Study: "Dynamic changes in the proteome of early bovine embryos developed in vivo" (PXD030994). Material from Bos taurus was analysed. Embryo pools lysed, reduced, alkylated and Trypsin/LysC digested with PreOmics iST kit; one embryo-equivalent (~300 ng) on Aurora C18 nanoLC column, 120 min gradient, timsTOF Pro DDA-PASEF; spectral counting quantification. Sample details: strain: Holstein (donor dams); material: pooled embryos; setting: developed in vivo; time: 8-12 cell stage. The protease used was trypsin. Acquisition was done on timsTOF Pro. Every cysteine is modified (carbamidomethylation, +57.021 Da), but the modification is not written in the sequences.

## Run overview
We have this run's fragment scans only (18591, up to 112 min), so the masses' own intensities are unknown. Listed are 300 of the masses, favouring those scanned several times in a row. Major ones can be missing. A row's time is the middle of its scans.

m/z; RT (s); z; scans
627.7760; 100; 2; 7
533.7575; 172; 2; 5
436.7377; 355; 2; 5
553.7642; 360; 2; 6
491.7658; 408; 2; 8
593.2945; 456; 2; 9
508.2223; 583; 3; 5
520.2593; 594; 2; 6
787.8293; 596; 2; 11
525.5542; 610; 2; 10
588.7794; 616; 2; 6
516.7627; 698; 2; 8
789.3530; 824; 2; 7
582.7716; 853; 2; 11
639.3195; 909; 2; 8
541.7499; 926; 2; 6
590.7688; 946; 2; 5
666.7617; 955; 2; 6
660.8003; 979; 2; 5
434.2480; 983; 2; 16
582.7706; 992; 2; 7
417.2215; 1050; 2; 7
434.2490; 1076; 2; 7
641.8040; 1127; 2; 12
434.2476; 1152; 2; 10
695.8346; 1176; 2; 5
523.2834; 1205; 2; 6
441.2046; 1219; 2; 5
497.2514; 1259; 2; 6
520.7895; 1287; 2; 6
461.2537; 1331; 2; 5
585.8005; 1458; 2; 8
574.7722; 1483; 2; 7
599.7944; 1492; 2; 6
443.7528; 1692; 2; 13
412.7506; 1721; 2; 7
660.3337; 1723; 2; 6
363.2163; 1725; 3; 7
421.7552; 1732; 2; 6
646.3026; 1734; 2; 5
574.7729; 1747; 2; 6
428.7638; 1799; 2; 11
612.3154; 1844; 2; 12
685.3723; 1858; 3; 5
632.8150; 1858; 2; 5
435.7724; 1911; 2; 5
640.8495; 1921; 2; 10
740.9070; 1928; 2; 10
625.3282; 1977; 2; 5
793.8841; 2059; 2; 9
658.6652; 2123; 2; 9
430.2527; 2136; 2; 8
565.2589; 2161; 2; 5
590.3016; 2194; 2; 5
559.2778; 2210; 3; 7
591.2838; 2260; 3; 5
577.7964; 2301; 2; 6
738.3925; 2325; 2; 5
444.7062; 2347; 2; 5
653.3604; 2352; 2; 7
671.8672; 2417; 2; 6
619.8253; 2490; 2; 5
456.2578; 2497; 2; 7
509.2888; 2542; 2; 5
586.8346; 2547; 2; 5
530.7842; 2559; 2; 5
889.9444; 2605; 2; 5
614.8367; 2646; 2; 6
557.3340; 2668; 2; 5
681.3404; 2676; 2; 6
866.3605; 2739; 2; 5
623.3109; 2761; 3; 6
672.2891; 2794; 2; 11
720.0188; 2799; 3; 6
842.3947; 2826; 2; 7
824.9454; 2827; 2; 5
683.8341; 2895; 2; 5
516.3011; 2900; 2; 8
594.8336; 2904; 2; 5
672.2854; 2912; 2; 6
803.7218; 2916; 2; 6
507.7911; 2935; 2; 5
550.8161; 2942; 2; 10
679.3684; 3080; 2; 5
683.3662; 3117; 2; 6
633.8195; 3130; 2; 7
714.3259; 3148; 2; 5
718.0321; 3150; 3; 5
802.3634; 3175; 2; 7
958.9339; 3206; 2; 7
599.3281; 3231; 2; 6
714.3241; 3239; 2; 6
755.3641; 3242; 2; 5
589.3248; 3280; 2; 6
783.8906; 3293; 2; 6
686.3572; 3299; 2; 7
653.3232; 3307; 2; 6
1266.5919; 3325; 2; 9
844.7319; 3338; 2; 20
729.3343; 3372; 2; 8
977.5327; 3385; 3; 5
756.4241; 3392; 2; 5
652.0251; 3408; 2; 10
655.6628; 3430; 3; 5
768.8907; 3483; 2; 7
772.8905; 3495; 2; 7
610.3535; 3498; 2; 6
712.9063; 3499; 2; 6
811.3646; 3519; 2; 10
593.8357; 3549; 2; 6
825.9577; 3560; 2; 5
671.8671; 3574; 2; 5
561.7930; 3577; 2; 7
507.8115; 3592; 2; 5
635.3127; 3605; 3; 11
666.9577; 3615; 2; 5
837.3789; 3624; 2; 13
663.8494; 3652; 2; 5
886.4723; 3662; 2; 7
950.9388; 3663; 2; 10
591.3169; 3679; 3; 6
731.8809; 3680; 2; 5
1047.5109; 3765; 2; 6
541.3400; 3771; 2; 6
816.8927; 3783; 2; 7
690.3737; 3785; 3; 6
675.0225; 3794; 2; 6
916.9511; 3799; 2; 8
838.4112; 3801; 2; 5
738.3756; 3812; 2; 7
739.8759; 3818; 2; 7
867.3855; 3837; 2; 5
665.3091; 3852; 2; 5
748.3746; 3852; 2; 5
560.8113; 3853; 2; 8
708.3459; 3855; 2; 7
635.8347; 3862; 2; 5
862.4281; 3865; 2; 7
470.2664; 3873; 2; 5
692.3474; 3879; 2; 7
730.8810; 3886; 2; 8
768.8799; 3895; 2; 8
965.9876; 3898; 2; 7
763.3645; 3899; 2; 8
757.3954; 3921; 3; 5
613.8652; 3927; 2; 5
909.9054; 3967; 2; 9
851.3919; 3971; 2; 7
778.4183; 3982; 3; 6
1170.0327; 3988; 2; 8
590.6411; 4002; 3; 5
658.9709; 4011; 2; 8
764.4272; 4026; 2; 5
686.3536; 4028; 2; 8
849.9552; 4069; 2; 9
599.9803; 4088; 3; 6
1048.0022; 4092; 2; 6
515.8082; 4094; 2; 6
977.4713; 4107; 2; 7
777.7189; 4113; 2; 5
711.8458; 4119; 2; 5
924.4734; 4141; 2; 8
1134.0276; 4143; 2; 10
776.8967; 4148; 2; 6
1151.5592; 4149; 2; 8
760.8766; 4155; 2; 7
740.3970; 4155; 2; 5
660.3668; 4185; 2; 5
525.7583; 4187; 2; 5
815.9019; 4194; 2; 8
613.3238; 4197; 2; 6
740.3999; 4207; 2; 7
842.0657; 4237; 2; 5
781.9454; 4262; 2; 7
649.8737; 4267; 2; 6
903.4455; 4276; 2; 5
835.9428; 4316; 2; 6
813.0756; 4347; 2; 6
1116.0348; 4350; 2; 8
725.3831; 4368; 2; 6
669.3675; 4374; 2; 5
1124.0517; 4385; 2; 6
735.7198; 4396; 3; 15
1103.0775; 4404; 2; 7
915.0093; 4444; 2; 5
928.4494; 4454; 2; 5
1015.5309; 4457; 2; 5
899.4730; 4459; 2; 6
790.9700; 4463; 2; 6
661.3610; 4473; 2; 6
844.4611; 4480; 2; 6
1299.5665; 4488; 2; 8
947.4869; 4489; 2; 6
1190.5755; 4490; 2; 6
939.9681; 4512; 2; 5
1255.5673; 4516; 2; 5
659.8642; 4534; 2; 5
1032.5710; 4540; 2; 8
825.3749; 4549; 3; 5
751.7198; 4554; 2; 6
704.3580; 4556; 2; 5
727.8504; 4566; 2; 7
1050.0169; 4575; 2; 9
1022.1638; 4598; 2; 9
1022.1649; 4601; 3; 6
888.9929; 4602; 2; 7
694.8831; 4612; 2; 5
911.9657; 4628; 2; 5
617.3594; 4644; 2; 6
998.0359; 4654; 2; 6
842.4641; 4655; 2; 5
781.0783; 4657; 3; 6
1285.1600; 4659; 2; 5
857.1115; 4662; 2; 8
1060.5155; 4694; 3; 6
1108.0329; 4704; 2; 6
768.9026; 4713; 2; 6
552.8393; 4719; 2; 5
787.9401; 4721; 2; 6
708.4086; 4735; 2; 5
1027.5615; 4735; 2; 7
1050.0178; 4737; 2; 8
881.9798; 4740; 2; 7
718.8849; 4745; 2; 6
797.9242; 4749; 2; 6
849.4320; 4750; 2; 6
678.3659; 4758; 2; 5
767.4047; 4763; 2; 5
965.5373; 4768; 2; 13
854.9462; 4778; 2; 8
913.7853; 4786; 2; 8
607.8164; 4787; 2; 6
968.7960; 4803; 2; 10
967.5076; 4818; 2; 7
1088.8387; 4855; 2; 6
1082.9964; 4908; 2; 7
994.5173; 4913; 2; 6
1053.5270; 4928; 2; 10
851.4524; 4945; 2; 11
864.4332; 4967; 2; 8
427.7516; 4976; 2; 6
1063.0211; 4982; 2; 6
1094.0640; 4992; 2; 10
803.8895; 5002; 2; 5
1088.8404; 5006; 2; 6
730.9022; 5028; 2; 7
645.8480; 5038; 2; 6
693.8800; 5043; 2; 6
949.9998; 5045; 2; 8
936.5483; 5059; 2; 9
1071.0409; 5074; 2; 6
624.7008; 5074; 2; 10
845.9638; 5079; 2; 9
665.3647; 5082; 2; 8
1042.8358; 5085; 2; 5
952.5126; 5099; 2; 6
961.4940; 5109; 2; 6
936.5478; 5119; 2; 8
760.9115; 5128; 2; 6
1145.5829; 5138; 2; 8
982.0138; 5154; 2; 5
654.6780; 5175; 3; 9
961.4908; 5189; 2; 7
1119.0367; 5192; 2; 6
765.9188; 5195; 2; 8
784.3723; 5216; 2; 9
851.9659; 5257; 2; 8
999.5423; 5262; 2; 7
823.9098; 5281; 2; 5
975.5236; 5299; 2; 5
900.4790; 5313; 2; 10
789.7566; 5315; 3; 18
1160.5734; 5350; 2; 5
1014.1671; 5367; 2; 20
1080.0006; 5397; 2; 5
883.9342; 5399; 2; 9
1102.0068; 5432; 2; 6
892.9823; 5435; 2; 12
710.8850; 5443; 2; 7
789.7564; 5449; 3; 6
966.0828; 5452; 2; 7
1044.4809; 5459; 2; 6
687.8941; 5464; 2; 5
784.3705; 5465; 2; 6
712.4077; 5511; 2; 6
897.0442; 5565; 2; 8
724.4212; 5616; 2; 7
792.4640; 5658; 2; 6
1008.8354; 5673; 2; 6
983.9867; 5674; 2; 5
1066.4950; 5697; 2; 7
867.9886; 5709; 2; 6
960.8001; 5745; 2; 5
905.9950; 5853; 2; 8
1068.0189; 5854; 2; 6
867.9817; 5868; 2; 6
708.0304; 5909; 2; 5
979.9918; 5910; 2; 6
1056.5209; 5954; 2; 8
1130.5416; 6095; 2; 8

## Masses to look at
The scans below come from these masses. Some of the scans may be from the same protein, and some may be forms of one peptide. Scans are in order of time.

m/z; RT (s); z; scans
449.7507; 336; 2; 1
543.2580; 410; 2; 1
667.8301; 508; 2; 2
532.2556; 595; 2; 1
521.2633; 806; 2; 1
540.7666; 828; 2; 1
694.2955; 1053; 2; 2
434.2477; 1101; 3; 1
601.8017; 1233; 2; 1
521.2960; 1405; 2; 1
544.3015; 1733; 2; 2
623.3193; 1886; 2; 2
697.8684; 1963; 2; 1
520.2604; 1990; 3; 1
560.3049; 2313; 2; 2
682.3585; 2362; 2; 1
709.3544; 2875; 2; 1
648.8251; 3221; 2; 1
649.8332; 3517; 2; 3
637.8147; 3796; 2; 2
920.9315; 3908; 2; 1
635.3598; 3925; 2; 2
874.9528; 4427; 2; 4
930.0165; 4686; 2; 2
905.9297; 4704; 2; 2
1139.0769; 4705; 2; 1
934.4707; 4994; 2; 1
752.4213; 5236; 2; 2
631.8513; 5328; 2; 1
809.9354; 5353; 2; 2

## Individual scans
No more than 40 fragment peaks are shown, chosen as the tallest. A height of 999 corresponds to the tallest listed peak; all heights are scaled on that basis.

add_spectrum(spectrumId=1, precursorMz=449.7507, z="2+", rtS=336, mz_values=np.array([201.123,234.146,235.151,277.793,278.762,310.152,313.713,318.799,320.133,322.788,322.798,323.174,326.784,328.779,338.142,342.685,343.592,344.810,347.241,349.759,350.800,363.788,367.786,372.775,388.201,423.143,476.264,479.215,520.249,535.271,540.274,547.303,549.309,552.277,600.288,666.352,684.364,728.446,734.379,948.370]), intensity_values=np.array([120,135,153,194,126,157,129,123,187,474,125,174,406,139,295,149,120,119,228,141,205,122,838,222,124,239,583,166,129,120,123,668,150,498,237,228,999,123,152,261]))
What it could be:
1. TIHAELSK (0.99)
Ion assignments:
234.146  y2
320.133  HAE-H2O internal
338.142  HAE internal
342.685  y6^2
476.264  y4
547.303  y5
552.277  b5
666.352  y6-H2O
684.364  y6
734.379  b7-H2O

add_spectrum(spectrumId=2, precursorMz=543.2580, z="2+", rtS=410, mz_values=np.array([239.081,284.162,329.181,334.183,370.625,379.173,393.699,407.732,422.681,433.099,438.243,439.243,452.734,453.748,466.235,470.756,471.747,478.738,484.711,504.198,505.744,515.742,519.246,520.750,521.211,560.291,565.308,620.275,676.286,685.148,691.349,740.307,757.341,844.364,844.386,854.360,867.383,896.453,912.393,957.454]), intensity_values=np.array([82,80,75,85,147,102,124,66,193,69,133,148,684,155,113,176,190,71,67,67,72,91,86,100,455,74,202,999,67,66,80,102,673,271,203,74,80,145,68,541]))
What it could be:
1. GALSHVCGER (0.99)
Ion assignments:
329.181  b4
379.173  y6^2
438.243  a5
466.235  b5
505.744  y9-H2O^2
521.211  y4
565.308  b6
620.275  y5
740.307  y6-NH3
757.341  y6
844.364  y7
957.454  y8

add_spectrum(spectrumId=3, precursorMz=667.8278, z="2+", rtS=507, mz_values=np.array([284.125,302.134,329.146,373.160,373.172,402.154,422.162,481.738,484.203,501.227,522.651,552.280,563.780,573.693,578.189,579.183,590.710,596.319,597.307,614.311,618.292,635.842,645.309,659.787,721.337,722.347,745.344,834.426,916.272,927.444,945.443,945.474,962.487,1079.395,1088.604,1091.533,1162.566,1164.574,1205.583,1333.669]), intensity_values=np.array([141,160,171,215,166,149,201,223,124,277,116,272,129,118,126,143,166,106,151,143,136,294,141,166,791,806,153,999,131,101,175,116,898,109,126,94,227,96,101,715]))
What it could be:
1. ATAEQISSQTGNK (0.90)
Ion assignments:
284.125  TAE-H2O internal
302.134  TAE internal
329.146  AEQ internal
373.172  b4
484.203  b5-NH3
501.227  b5
614.311  b6
721.337  y7
834.426  y8
945.474  y9-NH3
962.487  y9
1091.533  y10
1162.566  y11

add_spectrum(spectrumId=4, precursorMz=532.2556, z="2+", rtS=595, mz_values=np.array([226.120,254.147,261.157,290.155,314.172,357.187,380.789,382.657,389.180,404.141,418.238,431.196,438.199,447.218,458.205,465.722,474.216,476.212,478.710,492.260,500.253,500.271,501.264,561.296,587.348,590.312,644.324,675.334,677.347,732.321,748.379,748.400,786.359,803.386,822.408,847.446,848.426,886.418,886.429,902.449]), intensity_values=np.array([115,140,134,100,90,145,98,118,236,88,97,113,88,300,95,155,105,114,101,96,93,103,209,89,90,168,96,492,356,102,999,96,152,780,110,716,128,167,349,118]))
What it could be:
1. IM[+15.9949]QDLDANK (0.99)
Ion assignments:
261.157  y2
389.180  b3
447.218  y4
675.334  y6
732.321  b6
786.359  y7-NH3
803.386  y7
886.429  y8-CH4SO

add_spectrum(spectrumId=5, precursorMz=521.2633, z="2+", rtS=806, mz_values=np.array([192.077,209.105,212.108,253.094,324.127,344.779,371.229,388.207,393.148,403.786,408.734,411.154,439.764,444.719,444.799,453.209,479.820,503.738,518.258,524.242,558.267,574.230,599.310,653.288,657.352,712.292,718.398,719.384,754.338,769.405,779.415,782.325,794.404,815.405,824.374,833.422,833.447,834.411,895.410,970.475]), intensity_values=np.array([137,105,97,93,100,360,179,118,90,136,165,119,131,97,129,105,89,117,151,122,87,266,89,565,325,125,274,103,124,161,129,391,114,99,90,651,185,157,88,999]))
What it could be:
1. AHDSLEELK (0.99)
Ion assignments:
209.105  b2
324.127  b3
371.229  y3-H2O
393.148  b4-H2O
411.154  b4
453.209  HDSL internal
524.242  b5
653.288  b6
718.398  y6
782.325  b7
815.405  y7-H2O
833.422  y7
895.410  b8
970.475  y8

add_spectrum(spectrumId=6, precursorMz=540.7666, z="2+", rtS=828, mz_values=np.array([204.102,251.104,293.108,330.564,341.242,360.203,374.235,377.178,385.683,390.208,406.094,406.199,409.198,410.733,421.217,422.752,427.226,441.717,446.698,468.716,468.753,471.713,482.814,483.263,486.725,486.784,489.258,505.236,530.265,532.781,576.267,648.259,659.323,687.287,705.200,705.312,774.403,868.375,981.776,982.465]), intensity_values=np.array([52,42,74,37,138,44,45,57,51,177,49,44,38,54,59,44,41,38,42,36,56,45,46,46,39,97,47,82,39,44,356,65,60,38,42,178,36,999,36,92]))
What it could be:
1. VIYEADQSR (0.99)
Ion assignments:
390.208  y3
505.236  y4
576.267  y5
705.312  y6
868.375  y7

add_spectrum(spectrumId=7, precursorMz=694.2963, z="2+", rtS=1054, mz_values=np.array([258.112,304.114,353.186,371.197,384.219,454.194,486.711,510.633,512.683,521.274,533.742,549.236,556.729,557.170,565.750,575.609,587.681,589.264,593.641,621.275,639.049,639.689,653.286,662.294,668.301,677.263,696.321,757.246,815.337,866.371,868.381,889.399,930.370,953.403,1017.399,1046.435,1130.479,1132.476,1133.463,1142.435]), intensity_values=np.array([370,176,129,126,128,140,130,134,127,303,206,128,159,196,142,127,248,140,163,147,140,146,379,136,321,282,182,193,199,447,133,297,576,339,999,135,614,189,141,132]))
What it could be:
1. EQLSDMM[+31.9898]M[+15.9949]LNK (0.50)
2. EQLSDM[+15.9949]MM[+31.9898]LNK (0.25)
3. EQLSDM[+15.9949]M[+31.9898]MLNK (0.15)
The doubt is over which residue is modified.
Ion assignments, assuming the first:
258.112  b2
353.186  b3-H2O
371.197  b3
521.274  y4
565.750  y9^2
621.275  y10-NH3^2
662.294  p-CH4SO^2
815.337  y6
866.371  y7-CH4SO
930.370  y7
953.403  y8-CH4SO
1017.399  y8
1130.479  y9

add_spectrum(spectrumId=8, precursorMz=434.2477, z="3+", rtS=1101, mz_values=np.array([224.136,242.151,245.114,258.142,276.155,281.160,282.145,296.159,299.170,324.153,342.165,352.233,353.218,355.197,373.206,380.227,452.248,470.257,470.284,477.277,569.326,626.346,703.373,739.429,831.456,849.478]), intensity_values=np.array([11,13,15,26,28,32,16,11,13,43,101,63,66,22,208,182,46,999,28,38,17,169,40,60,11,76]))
What it could be: unassigned
Seems to contain ions of: QLGVPPEK, charge 2, m/z 434.25; its peaks: b2 242.151, y2 276.155, b3 299.170, y3 373.206, y4 470.257, y5 569.326, y6 626.346

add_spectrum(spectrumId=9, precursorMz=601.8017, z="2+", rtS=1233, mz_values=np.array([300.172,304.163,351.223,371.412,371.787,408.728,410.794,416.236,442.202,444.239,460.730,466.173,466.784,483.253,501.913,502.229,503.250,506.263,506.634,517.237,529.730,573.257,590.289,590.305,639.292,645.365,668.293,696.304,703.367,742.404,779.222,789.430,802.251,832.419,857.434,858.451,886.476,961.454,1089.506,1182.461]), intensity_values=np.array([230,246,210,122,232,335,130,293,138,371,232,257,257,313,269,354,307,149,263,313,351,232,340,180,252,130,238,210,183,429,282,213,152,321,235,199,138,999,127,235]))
What it could be:
1. LQEELSQAER (0.99)
Ion assignments:
304.163  y2
503.250  y4
573.257  y5-NH3
590.289  y5
703.367  y6
832.419  y7
961.454  y8
1089.506  y9

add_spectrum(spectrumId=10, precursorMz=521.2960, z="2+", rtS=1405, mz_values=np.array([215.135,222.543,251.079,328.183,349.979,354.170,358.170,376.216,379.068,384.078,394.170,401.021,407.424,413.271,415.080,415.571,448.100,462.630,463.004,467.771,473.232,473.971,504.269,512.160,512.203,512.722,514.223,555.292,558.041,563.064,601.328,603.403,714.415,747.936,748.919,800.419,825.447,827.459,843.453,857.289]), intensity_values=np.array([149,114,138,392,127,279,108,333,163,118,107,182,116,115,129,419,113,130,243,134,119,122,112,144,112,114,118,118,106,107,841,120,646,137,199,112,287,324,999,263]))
What it could be:
1. VVEIPQGATK (0.99)
Ion assignments:
328.183  b3
358.170  QGAT internal
376.216  y4
504.269  y5
601.328  y6
714.415  y7
825.447  y8-H2O
843.453  y8

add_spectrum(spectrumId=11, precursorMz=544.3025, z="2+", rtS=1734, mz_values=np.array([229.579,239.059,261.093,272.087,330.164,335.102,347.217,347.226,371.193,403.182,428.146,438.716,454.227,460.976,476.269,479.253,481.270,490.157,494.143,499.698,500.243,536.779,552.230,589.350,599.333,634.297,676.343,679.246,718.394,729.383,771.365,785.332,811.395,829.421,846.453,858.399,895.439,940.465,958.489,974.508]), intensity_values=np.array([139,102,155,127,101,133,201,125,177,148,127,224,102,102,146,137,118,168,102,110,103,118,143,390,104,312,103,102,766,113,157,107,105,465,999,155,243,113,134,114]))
What it could be:
1. LQQEIESLK (0.99)
Ion assignments:
330.164  IES internal
347.226  y3
371.193  QEI internal
476.269  y4
589.350  y5
718.394  y6
829.421  y7-NH3
846.453  y7
974.508  y8

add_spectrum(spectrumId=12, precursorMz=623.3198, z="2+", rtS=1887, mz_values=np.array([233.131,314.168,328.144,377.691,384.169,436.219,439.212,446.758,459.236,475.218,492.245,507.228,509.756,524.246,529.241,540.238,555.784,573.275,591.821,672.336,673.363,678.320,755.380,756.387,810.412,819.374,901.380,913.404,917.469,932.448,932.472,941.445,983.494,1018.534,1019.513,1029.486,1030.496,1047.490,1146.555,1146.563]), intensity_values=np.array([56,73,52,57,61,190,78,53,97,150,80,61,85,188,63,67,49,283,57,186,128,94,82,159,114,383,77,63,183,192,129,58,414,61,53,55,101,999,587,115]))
What it could be:
1. VVDLM[+15.9949]VHMASK (0.99)
Ion assignments:
314.168  b3
384.169  M[+15.9949]VH internal
436.219  y4
439.212  VHMA internal
475.218  VDLM[+15.9949] internal
524.246  y9^2
573.275  y5
672.336  y6
673.363  b6
755.380  y7-CH4SO
810.412  b7
819.374  y7
932.472  y8
941.445  b8
983.494  y9-CH4SO
1029.486  y9-H2O
1047.490  y9
1146.563  y10

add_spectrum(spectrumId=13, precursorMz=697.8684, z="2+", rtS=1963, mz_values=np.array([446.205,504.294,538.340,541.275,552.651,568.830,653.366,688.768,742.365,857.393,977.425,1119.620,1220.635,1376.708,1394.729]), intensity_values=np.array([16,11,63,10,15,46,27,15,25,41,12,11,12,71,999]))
What it could be:
1. EEIRVDDHIIR (0.90)
Ion assignments:
538.340  y4
568.830  y9^2
653.366  y5
742.365  b6
857.393  b7
977.425  b8-NH3
1119.620  y9-NH3
1394.729  p

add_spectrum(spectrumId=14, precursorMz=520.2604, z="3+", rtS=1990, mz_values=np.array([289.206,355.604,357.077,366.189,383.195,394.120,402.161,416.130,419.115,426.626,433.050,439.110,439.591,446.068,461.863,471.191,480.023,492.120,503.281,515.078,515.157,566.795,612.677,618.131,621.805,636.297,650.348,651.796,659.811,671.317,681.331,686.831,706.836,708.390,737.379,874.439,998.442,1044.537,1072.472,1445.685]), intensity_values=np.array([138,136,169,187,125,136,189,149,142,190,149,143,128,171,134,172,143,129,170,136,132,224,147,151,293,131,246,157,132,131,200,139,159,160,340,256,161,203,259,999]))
What it could be:
1. LGQESGLHSFEQVK (0.90)
Ion assignments:
402.161  GQES internal
503.281  y4
621.805  y11-H2O^2
650.348  y5
706.836  b13^2
737.379  y6
874.439  y7
1044.537  y9
1445.685  y13

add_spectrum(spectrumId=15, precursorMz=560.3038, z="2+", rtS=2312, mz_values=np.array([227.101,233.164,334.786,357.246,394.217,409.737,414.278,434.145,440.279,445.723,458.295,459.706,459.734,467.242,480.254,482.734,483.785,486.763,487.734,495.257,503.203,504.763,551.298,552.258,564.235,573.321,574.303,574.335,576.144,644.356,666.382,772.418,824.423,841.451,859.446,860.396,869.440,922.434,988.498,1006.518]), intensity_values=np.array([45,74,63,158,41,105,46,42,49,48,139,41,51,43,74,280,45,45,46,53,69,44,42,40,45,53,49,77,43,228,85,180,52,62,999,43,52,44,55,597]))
What it could be:
1. IFSQADTPLK (0.99)
Ion assignments:
233.164  a2
357.246  y3
440.279  y4-H2O
458.295  y4
551.298  p-H2O^2
573.321  y5
644.356  y6
772.418  y7
859.446  y8
988.498  y9-H2O
1006.518  y9

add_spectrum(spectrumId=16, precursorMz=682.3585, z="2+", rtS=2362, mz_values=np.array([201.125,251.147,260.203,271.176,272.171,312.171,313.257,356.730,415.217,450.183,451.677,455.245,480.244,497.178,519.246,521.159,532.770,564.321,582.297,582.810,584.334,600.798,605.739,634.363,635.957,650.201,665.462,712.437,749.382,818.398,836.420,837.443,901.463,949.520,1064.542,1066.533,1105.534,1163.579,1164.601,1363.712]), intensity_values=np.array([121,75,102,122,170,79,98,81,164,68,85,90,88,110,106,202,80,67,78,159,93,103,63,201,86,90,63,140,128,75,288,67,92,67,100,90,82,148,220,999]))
What it could be:
1. TVVDLSDAYKPR (0.99)
Ion assignments:
201.125  b2
272.171  y2
415.217  b4
532.770  y9^2
582.297  y10^2
634.363  y5
749.382  y6
836.420  y7
949.520  y8
1064.542  y9
1363.712  p

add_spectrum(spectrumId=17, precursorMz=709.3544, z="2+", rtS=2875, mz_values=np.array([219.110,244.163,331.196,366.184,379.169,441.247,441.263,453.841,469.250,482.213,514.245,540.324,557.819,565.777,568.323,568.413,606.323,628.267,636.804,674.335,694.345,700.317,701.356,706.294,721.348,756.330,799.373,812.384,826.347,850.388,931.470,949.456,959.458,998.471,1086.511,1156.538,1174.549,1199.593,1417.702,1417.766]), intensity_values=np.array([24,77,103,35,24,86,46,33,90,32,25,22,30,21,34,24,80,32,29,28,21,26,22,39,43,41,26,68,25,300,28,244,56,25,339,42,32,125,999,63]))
What it could be:
1. AFIHVEDFQSPK (0.99)
Ion assignments:
219.110  b2
244.163  y2
331.196  y3
441.247  y4-H2O
469.250  b4
540.324  a5
568.323  b5
606.323  y5
721.348  y6
812.384  b7
850.388  y7
949.456  y8
959.458  b8
1086.511  y9
1156.538  b10-H2O
1174.549  b10
1199.593  y10
1417.702  p

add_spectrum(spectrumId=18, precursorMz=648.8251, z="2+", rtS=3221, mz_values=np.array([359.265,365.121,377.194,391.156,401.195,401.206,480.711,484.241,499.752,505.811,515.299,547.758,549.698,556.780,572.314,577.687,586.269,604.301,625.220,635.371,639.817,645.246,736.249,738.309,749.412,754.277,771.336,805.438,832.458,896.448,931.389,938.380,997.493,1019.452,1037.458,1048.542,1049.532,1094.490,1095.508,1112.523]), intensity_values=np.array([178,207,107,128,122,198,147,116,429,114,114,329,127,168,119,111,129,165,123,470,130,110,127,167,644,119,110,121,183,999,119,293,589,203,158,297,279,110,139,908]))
What it could be:
1. ALDTM[+15.9949]NFEVIK (0.98)
Ion assignments:
359.265  y3
391.156  NFE internal
401.206  b4
547.758  y9-H2O^2
604.301  y10-H2O^2
635.371  y5
639.817  p-H2O^2
645.246  b6-NH3
749.412  y6
896.448  y7
938.380  b8
997.493  y8
1019.452  b9-H2O
1037.458  b9
1095.508  y9-NH3
1112.523  y9

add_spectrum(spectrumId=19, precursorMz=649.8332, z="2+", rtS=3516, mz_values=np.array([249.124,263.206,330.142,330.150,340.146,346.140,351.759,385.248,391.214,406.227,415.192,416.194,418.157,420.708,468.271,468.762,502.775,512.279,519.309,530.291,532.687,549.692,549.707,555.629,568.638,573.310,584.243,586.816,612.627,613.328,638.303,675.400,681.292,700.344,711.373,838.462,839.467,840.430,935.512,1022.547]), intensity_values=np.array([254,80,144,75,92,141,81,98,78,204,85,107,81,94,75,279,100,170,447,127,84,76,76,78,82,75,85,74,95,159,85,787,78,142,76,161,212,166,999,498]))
What it could be:
1. EFSPYGVITSAK (0.99)
Ion assignments:
249.124  a2
346.140  b3-H2O
406.227  y4
502.775  y10-H2O^2
519.309  y5
530.291  PYGVI internal
675.400  y7
681.292  b6
838.462  y8
935.512  y9
1022.547  y10

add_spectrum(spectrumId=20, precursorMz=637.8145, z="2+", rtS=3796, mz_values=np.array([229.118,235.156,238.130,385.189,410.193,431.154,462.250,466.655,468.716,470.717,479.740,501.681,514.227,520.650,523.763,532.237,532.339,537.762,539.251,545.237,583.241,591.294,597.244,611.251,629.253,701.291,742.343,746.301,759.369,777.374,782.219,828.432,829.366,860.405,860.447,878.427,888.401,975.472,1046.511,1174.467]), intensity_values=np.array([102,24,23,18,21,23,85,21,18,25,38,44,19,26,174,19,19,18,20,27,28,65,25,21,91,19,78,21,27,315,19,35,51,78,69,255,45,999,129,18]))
What it could be:
1. DLAPTWEDLSK (0.99)
Ion assignments:
229.118  b2
385.189  PTW internal
431.154  WED internal
462.250  y4
514.227  PTWE internal
523.763  y9^2
591.294  y5
629.253  PTWED internal
759.369  y6-H2O
777.374  y6
860.405  y7-H2O
878.427  y7
975.472  y8
1046.511  y9

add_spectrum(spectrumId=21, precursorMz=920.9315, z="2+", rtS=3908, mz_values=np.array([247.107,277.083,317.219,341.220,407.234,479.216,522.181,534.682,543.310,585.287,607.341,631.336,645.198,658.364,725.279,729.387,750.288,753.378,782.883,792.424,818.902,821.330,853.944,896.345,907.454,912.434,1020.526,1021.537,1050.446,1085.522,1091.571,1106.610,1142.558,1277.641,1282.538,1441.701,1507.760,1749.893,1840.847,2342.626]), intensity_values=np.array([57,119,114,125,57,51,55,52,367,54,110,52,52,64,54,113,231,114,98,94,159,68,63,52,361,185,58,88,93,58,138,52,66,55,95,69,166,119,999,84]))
What it could be:
1. YDIGDGEAIDGQSLM[+15.9949]IK (0.90)
Ion assignments:
407.234  y3
607.341  y5
750.288  b7
792.424  y7
821.330  b8
907.454  y8
912.434  p-NH3^2
1020.526  y9
1091.571  y10
1277.641  y12
1840.847  p
Likely co-fragmented peptide: NLIDEDGNNQWPEGLK, charge 2, m/z 921.43; its peaks: y3 317.219, y5 543.310, b5 585.287, y6 729.387, y10 1142.558

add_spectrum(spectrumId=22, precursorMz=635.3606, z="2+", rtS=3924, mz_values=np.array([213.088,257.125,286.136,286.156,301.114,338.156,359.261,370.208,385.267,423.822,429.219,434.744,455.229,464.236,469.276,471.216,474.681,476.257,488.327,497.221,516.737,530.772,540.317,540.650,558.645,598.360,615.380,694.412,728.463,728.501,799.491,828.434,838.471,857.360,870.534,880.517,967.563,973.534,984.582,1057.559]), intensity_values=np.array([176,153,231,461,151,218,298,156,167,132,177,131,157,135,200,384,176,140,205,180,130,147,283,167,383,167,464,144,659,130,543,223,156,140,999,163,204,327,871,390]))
What it could be:
1. DAVNAAIQQVIK (0.99)
Ion assignments:
257.125  QQ internal
286.136  b3
359.261  y3
370.208  IQQ internal
469.276  IQQV internal
471.216  b5
598.360  y5-NH3
615.380  y5
728.463  y6
799.491  y7
870.534  y8
967.563  y9-NH3
984.582  y9

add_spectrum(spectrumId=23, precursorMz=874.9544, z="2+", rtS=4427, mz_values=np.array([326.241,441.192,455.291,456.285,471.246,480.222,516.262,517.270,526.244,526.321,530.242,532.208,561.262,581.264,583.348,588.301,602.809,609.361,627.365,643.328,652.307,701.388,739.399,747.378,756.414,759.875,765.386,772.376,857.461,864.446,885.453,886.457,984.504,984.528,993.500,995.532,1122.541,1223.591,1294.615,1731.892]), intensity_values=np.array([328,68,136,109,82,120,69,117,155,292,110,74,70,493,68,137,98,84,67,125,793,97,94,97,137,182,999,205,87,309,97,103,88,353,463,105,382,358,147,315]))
What it could be:
1. VILEATEEVLATTM[+15.9949]GR (0.99)
Ion assignments:
326.241  b3
455.291  b4
471.246  EEVL internal
480.222  y4
517.270  y5-CH4SO
526.321  b5
581.264  y5
609.361  b6-H2O
627.365  b6
652.307  y6
701.388  y7-CH4SO
747.378  y7-H2O
756.414  b7
759.875  y14-H2O^2
765.386  y7
857.461  a8
864.446  y8
885.453  b8
886.457  b8 isotope
984.528  b9
993.500  y9
1122.541  y10
1223.591  y11
1294.615  y12

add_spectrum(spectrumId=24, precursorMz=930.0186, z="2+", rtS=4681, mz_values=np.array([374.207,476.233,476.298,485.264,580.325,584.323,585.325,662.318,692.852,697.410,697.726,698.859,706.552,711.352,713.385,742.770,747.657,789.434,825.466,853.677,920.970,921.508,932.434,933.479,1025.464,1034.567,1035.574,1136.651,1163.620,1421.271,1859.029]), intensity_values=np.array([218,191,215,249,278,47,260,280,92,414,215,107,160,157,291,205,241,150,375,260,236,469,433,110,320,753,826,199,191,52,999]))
What it could be:
1. ELIEVLQPLIAEHQAR (0.90)
Ion assignments:
374.207  y3
485.264  b4
584.323  b5
697.410  b6
711.352  y6
825.466  b7
921.508  p-NH3^2
1034.567  y9
1035.574  y9 isotope
1859.029  p

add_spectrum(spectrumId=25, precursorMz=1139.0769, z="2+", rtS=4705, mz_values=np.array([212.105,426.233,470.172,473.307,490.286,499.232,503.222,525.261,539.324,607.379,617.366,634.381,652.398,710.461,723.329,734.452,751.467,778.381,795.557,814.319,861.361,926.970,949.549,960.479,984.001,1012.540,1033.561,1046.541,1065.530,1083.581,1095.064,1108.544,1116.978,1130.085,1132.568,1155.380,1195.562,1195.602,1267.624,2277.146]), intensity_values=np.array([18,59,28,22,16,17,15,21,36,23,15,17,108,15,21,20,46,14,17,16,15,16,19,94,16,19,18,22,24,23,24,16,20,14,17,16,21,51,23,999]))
What it could be:
1. SPQLILVNM[+15.9949]ASFPECTAAAIK (0.90)
Ion assignments:
426.233  b4
473.307  y5
652.398  b6
751.467  b7
960.479  y9
1012.540  b9
1083.581  b10
1130.085  p-H2O^2
2277.146  p

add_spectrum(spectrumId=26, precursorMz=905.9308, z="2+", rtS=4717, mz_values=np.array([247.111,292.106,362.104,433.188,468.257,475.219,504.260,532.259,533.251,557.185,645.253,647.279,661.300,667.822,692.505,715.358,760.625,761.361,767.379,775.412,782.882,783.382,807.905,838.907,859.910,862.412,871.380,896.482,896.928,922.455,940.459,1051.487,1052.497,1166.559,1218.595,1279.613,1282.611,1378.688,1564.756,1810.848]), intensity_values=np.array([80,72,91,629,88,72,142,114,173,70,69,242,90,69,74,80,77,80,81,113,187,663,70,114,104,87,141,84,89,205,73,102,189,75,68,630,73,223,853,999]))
What it could be:
1. M[+15.9949]VWVDLEM[+15.9949]TGLDIEK (0.99)
Ion assignments:
247.111  b2
433.188  b3
468.257  b4-CH4SO
504.260  y4
532.259  b4
647.279  b5
775.412  y7
782.882  y13^2
896.928  p-H2O^2
922.455  y8
1051.487  y9
1279.613  y11
1378.688  y12
1564.756  y13
1810.848  p

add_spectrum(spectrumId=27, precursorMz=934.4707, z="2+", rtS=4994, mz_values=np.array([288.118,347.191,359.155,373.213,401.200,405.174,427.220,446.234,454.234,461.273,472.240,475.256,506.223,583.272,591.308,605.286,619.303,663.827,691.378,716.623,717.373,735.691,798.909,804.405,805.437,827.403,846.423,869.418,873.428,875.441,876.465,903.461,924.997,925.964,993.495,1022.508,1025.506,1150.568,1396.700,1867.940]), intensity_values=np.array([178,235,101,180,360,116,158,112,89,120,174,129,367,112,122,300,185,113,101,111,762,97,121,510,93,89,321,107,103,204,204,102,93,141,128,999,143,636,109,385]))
What it could be:
1. ITGEAFVQFASQELAEK (0.99)
Ion assignments:
288.118  TGE internal
347.191  y3
359.155  TGEA internal
401.200  b4
405.174  GEAF internal
446.234  AFVQ internal
472.240  b5
591.308  a6
619.303  b6
717.373  y6
804.405  y7
827.403  y15^2
846.423  b8
869.418  y16-NH3^2
875.441  y8
925.964  p-NH3^2
993.495  b9
1022.508  y9
1150.568  y10
1396.700  y12
1867.940  p

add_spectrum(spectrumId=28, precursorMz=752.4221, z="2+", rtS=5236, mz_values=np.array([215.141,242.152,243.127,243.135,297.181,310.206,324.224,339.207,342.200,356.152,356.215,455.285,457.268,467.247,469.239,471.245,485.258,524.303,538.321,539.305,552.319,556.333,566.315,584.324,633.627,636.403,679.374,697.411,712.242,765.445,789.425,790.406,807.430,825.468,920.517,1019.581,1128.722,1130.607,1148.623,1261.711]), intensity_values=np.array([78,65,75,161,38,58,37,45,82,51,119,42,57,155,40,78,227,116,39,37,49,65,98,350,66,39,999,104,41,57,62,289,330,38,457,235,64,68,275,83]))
Against scan 24, the neutral mass is about 355.19 Da lighter. Recurring here: scan 24's b4, b5, b6 and b7. Shifted by that mass: scan 24's y6 to 356.152 (y3 here), y9 to 679.374 (y6 here).
What it could be:
1. ELIEVLQPLIAEH (0.99)
Ion assignments:
215.141  a2
243.135  b2
324.224  PLI internal
342.200  IEV internal
356.152  y3
356.215  b3
455.285  LIEV internal
467.247  b4-H2O
469.239  y4
485.258  b4
524.303  PLIAE internal
556.333  a5
566.315  b5-H2O
584.324  b5
679.374  y6
697.411  b6
789.425  y7-H2O
790.406  y7-NH3
807.430  y7
825.468  b7
920.517  y8
1019.581  y9
1130.607  y10-H2O
1148.623  y10
1261.711  y11

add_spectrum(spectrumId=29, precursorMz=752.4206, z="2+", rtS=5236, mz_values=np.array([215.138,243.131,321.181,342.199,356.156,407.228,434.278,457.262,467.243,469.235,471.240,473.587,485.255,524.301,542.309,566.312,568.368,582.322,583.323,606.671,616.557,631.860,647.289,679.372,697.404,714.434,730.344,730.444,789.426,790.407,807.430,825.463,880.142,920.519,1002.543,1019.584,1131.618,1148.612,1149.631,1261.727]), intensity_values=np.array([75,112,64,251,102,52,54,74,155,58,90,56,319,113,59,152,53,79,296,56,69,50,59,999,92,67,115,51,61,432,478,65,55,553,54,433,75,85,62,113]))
The same precursor as scan 28 and at about the same time. Recurring here: scan 28's y3, y4, y6, y7, y8, y9, y10 and y11.
What it could be:
1. ELIEVLQPLIAEH (0.99)
Ion assignments:
215.138  a2
243.131  b2
342.199  IEV internal
356.156  y3
457.262  a4
467.243  b4-H2O
469.235  y4
485.255  b4
524.301  PLIAE internal
566.312  b5-H2O
582.322  y5
679.372  y6
697.404  b6
789.426  y7-H2O
790.407  y7-NH3
807.430  y7
825.463  b7
920.519  y8
1002.543  y9-NH3
1019.584  y9
1131.618  y10-NH3
1148.612  y10
1261.727  y11

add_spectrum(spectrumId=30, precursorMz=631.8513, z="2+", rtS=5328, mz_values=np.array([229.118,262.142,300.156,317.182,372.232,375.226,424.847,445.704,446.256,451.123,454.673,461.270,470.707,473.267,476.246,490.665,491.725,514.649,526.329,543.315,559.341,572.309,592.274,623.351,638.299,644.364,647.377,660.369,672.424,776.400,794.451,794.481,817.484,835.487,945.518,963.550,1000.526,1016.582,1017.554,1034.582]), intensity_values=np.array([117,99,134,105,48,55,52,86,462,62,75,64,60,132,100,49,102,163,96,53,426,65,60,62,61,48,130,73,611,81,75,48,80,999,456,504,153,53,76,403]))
What it could be:
1. DLAQYLLALDK (0.99)
Ion assignments:
229.118  b2
262.142  y2
300.156  b3
375.226  y3
446.256  y4
473.267  y8-H2O^2
476.246  LAQY internal
559.341  y5
623.351  p-NH3^2
672.424  y6
817.484  y7-H2O
835.487  y7
963.550  y8
1016.582  y9-H2O
1017.554  y9-NH3
1034.582  y9

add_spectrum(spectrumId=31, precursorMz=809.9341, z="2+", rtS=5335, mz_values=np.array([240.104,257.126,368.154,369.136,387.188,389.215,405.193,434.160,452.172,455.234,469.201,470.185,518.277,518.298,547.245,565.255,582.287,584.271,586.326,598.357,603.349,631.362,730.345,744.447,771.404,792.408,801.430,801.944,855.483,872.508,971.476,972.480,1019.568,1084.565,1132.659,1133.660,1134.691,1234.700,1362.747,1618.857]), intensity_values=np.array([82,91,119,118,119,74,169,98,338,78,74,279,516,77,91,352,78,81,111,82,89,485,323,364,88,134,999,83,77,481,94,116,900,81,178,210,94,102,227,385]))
What it could be:
1. QQETLFQLLIEEK (0.99)
Ion assignments:
257.126  b2
368.154  b3-H2O
369.136  b3-NH3
387.188  y3-H2O
389.215  LFQ internal
405.193  y3
469.201  b4-H2O
470.185  b4-NH3
518.277  y4
582.287  b5-H2O
631.362  y5
730.345  b6-NH3
744.447  y6
801.430  p-NH3^2
855.483  y7-NH3
872.508  y7
971.476  b8-NH3
1019.568  y8
1084.565  b9-NH3
1132.659  y9
1133.660  y9 isotope
1362.747  y11
1618.857  p

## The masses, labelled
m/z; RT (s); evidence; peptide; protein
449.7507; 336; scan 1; TIHAELSK; FKBP8
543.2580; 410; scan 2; GALSHVCGER; INPP1
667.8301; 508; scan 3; ATAEQISSQTGNK; DECR1
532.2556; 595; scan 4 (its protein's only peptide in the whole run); IM[+15.9949]QDLDANK; S100Z (rests on one peptide)
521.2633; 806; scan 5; AHDSLEELK; THBS4
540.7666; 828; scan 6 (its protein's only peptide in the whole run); VIYEADQSR; TRAFD1 (rests on one peptide)
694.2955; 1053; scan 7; EQLSDMM[+31.9898]M[+15.9949]LNK (site uncertain); IQGAP1
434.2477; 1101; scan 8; unknown; -
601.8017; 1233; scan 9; LQEELSQAER; DCTN1
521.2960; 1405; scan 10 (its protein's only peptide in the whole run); VVEIPQGATK; THSD4 (rests on one peptide)
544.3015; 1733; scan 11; LQQEIESLK; CCDC93
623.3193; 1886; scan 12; VVDLM[+15.9949]VHMASK; GAPDH
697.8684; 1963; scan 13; EEIRVDDHIIR; SEMA3A
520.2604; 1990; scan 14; LGQESGLHSFEQVK; ACSL6
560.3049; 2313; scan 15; IFSQADTPLK; ACSL6
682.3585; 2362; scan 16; TVVDLSDAYKPR; CCDC93
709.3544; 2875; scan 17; AFIHVEDFQSPK; FUT3
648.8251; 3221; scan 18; ALDTM[+15.9949]NFEVIK; PABPC1L
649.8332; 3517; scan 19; EFSPYGVITSAK; PABPC1L
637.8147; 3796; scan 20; DLAPTWEDLSK; TXNDC5
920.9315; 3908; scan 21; YDIGDGEAIDGQSLM[+15.9949]IK; IQGAP2
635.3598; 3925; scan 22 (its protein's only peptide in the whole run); DAVNAAIQQVIK; ZNF622 (rests on one peptide)
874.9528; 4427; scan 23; VILEATEEVLATTM[+15.9949]GR; AKAP1
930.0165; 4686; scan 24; ELIEVLQPLIAEHQAR; WARS1
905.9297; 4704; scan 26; M[+15.9949]VWVDLEM[+15.9949]TGLDIEK; REXO2
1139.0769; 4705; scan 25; SPQLILVNM[+15.9949]ASFPECTAAAIK; MRRF
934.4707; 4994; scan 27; ITGEAFVQFASQELAEK; HNRNPF
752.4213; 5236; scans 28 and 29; ELIEVLQPLIAEH; WARS1
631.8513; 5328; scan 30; DLAQYLLALDK; FUT3
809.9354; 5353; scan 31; QQETLFQLLIEEK; INPP1

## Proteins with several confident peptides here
- Scans 2 and 31: 2 peptides of Inositol polyphosphate 1-phosphatase (INPP1, P21327). These scans cover residues 24-36 and 275-284 of its 400 residues.
- Scans 11 and 16: 2 peptides of Coiled-coil domain-containing protein 93 (CCDC93, A0AAA9RRF6). These scans cover residues 228-239 and 474-482 of its 691 residues.
- Scans 14 and 15: 2 peptides of Long-chain-fatty-acid--CoA ligase (ACSL6, A0A3Q1NEA4). These scans cover residues 402-411 and 734-747 of its 790 residues.
- Scans 17 and 30: 2 peptides of 3-galactosyl-N-acetylglucosaminide 4-alpha-L-fucosyltransferase FUT3 (FUT3, Q11126). These scans cover residues 293-315 of its 365 residues.
- Scans 18 and 19: 2 peptides of Polyadenylate-binding protein (PABPC1L, E1BNB4). These scans cover residues 68-78 and 313-324 of its 618 residues.
- Scans 24, 28 and 29: 2 peptides of Tryptophan--tRNA ligase, cytoplasmic (WARS1, P17248). These scans cover residues 438-453 of its 476 residues.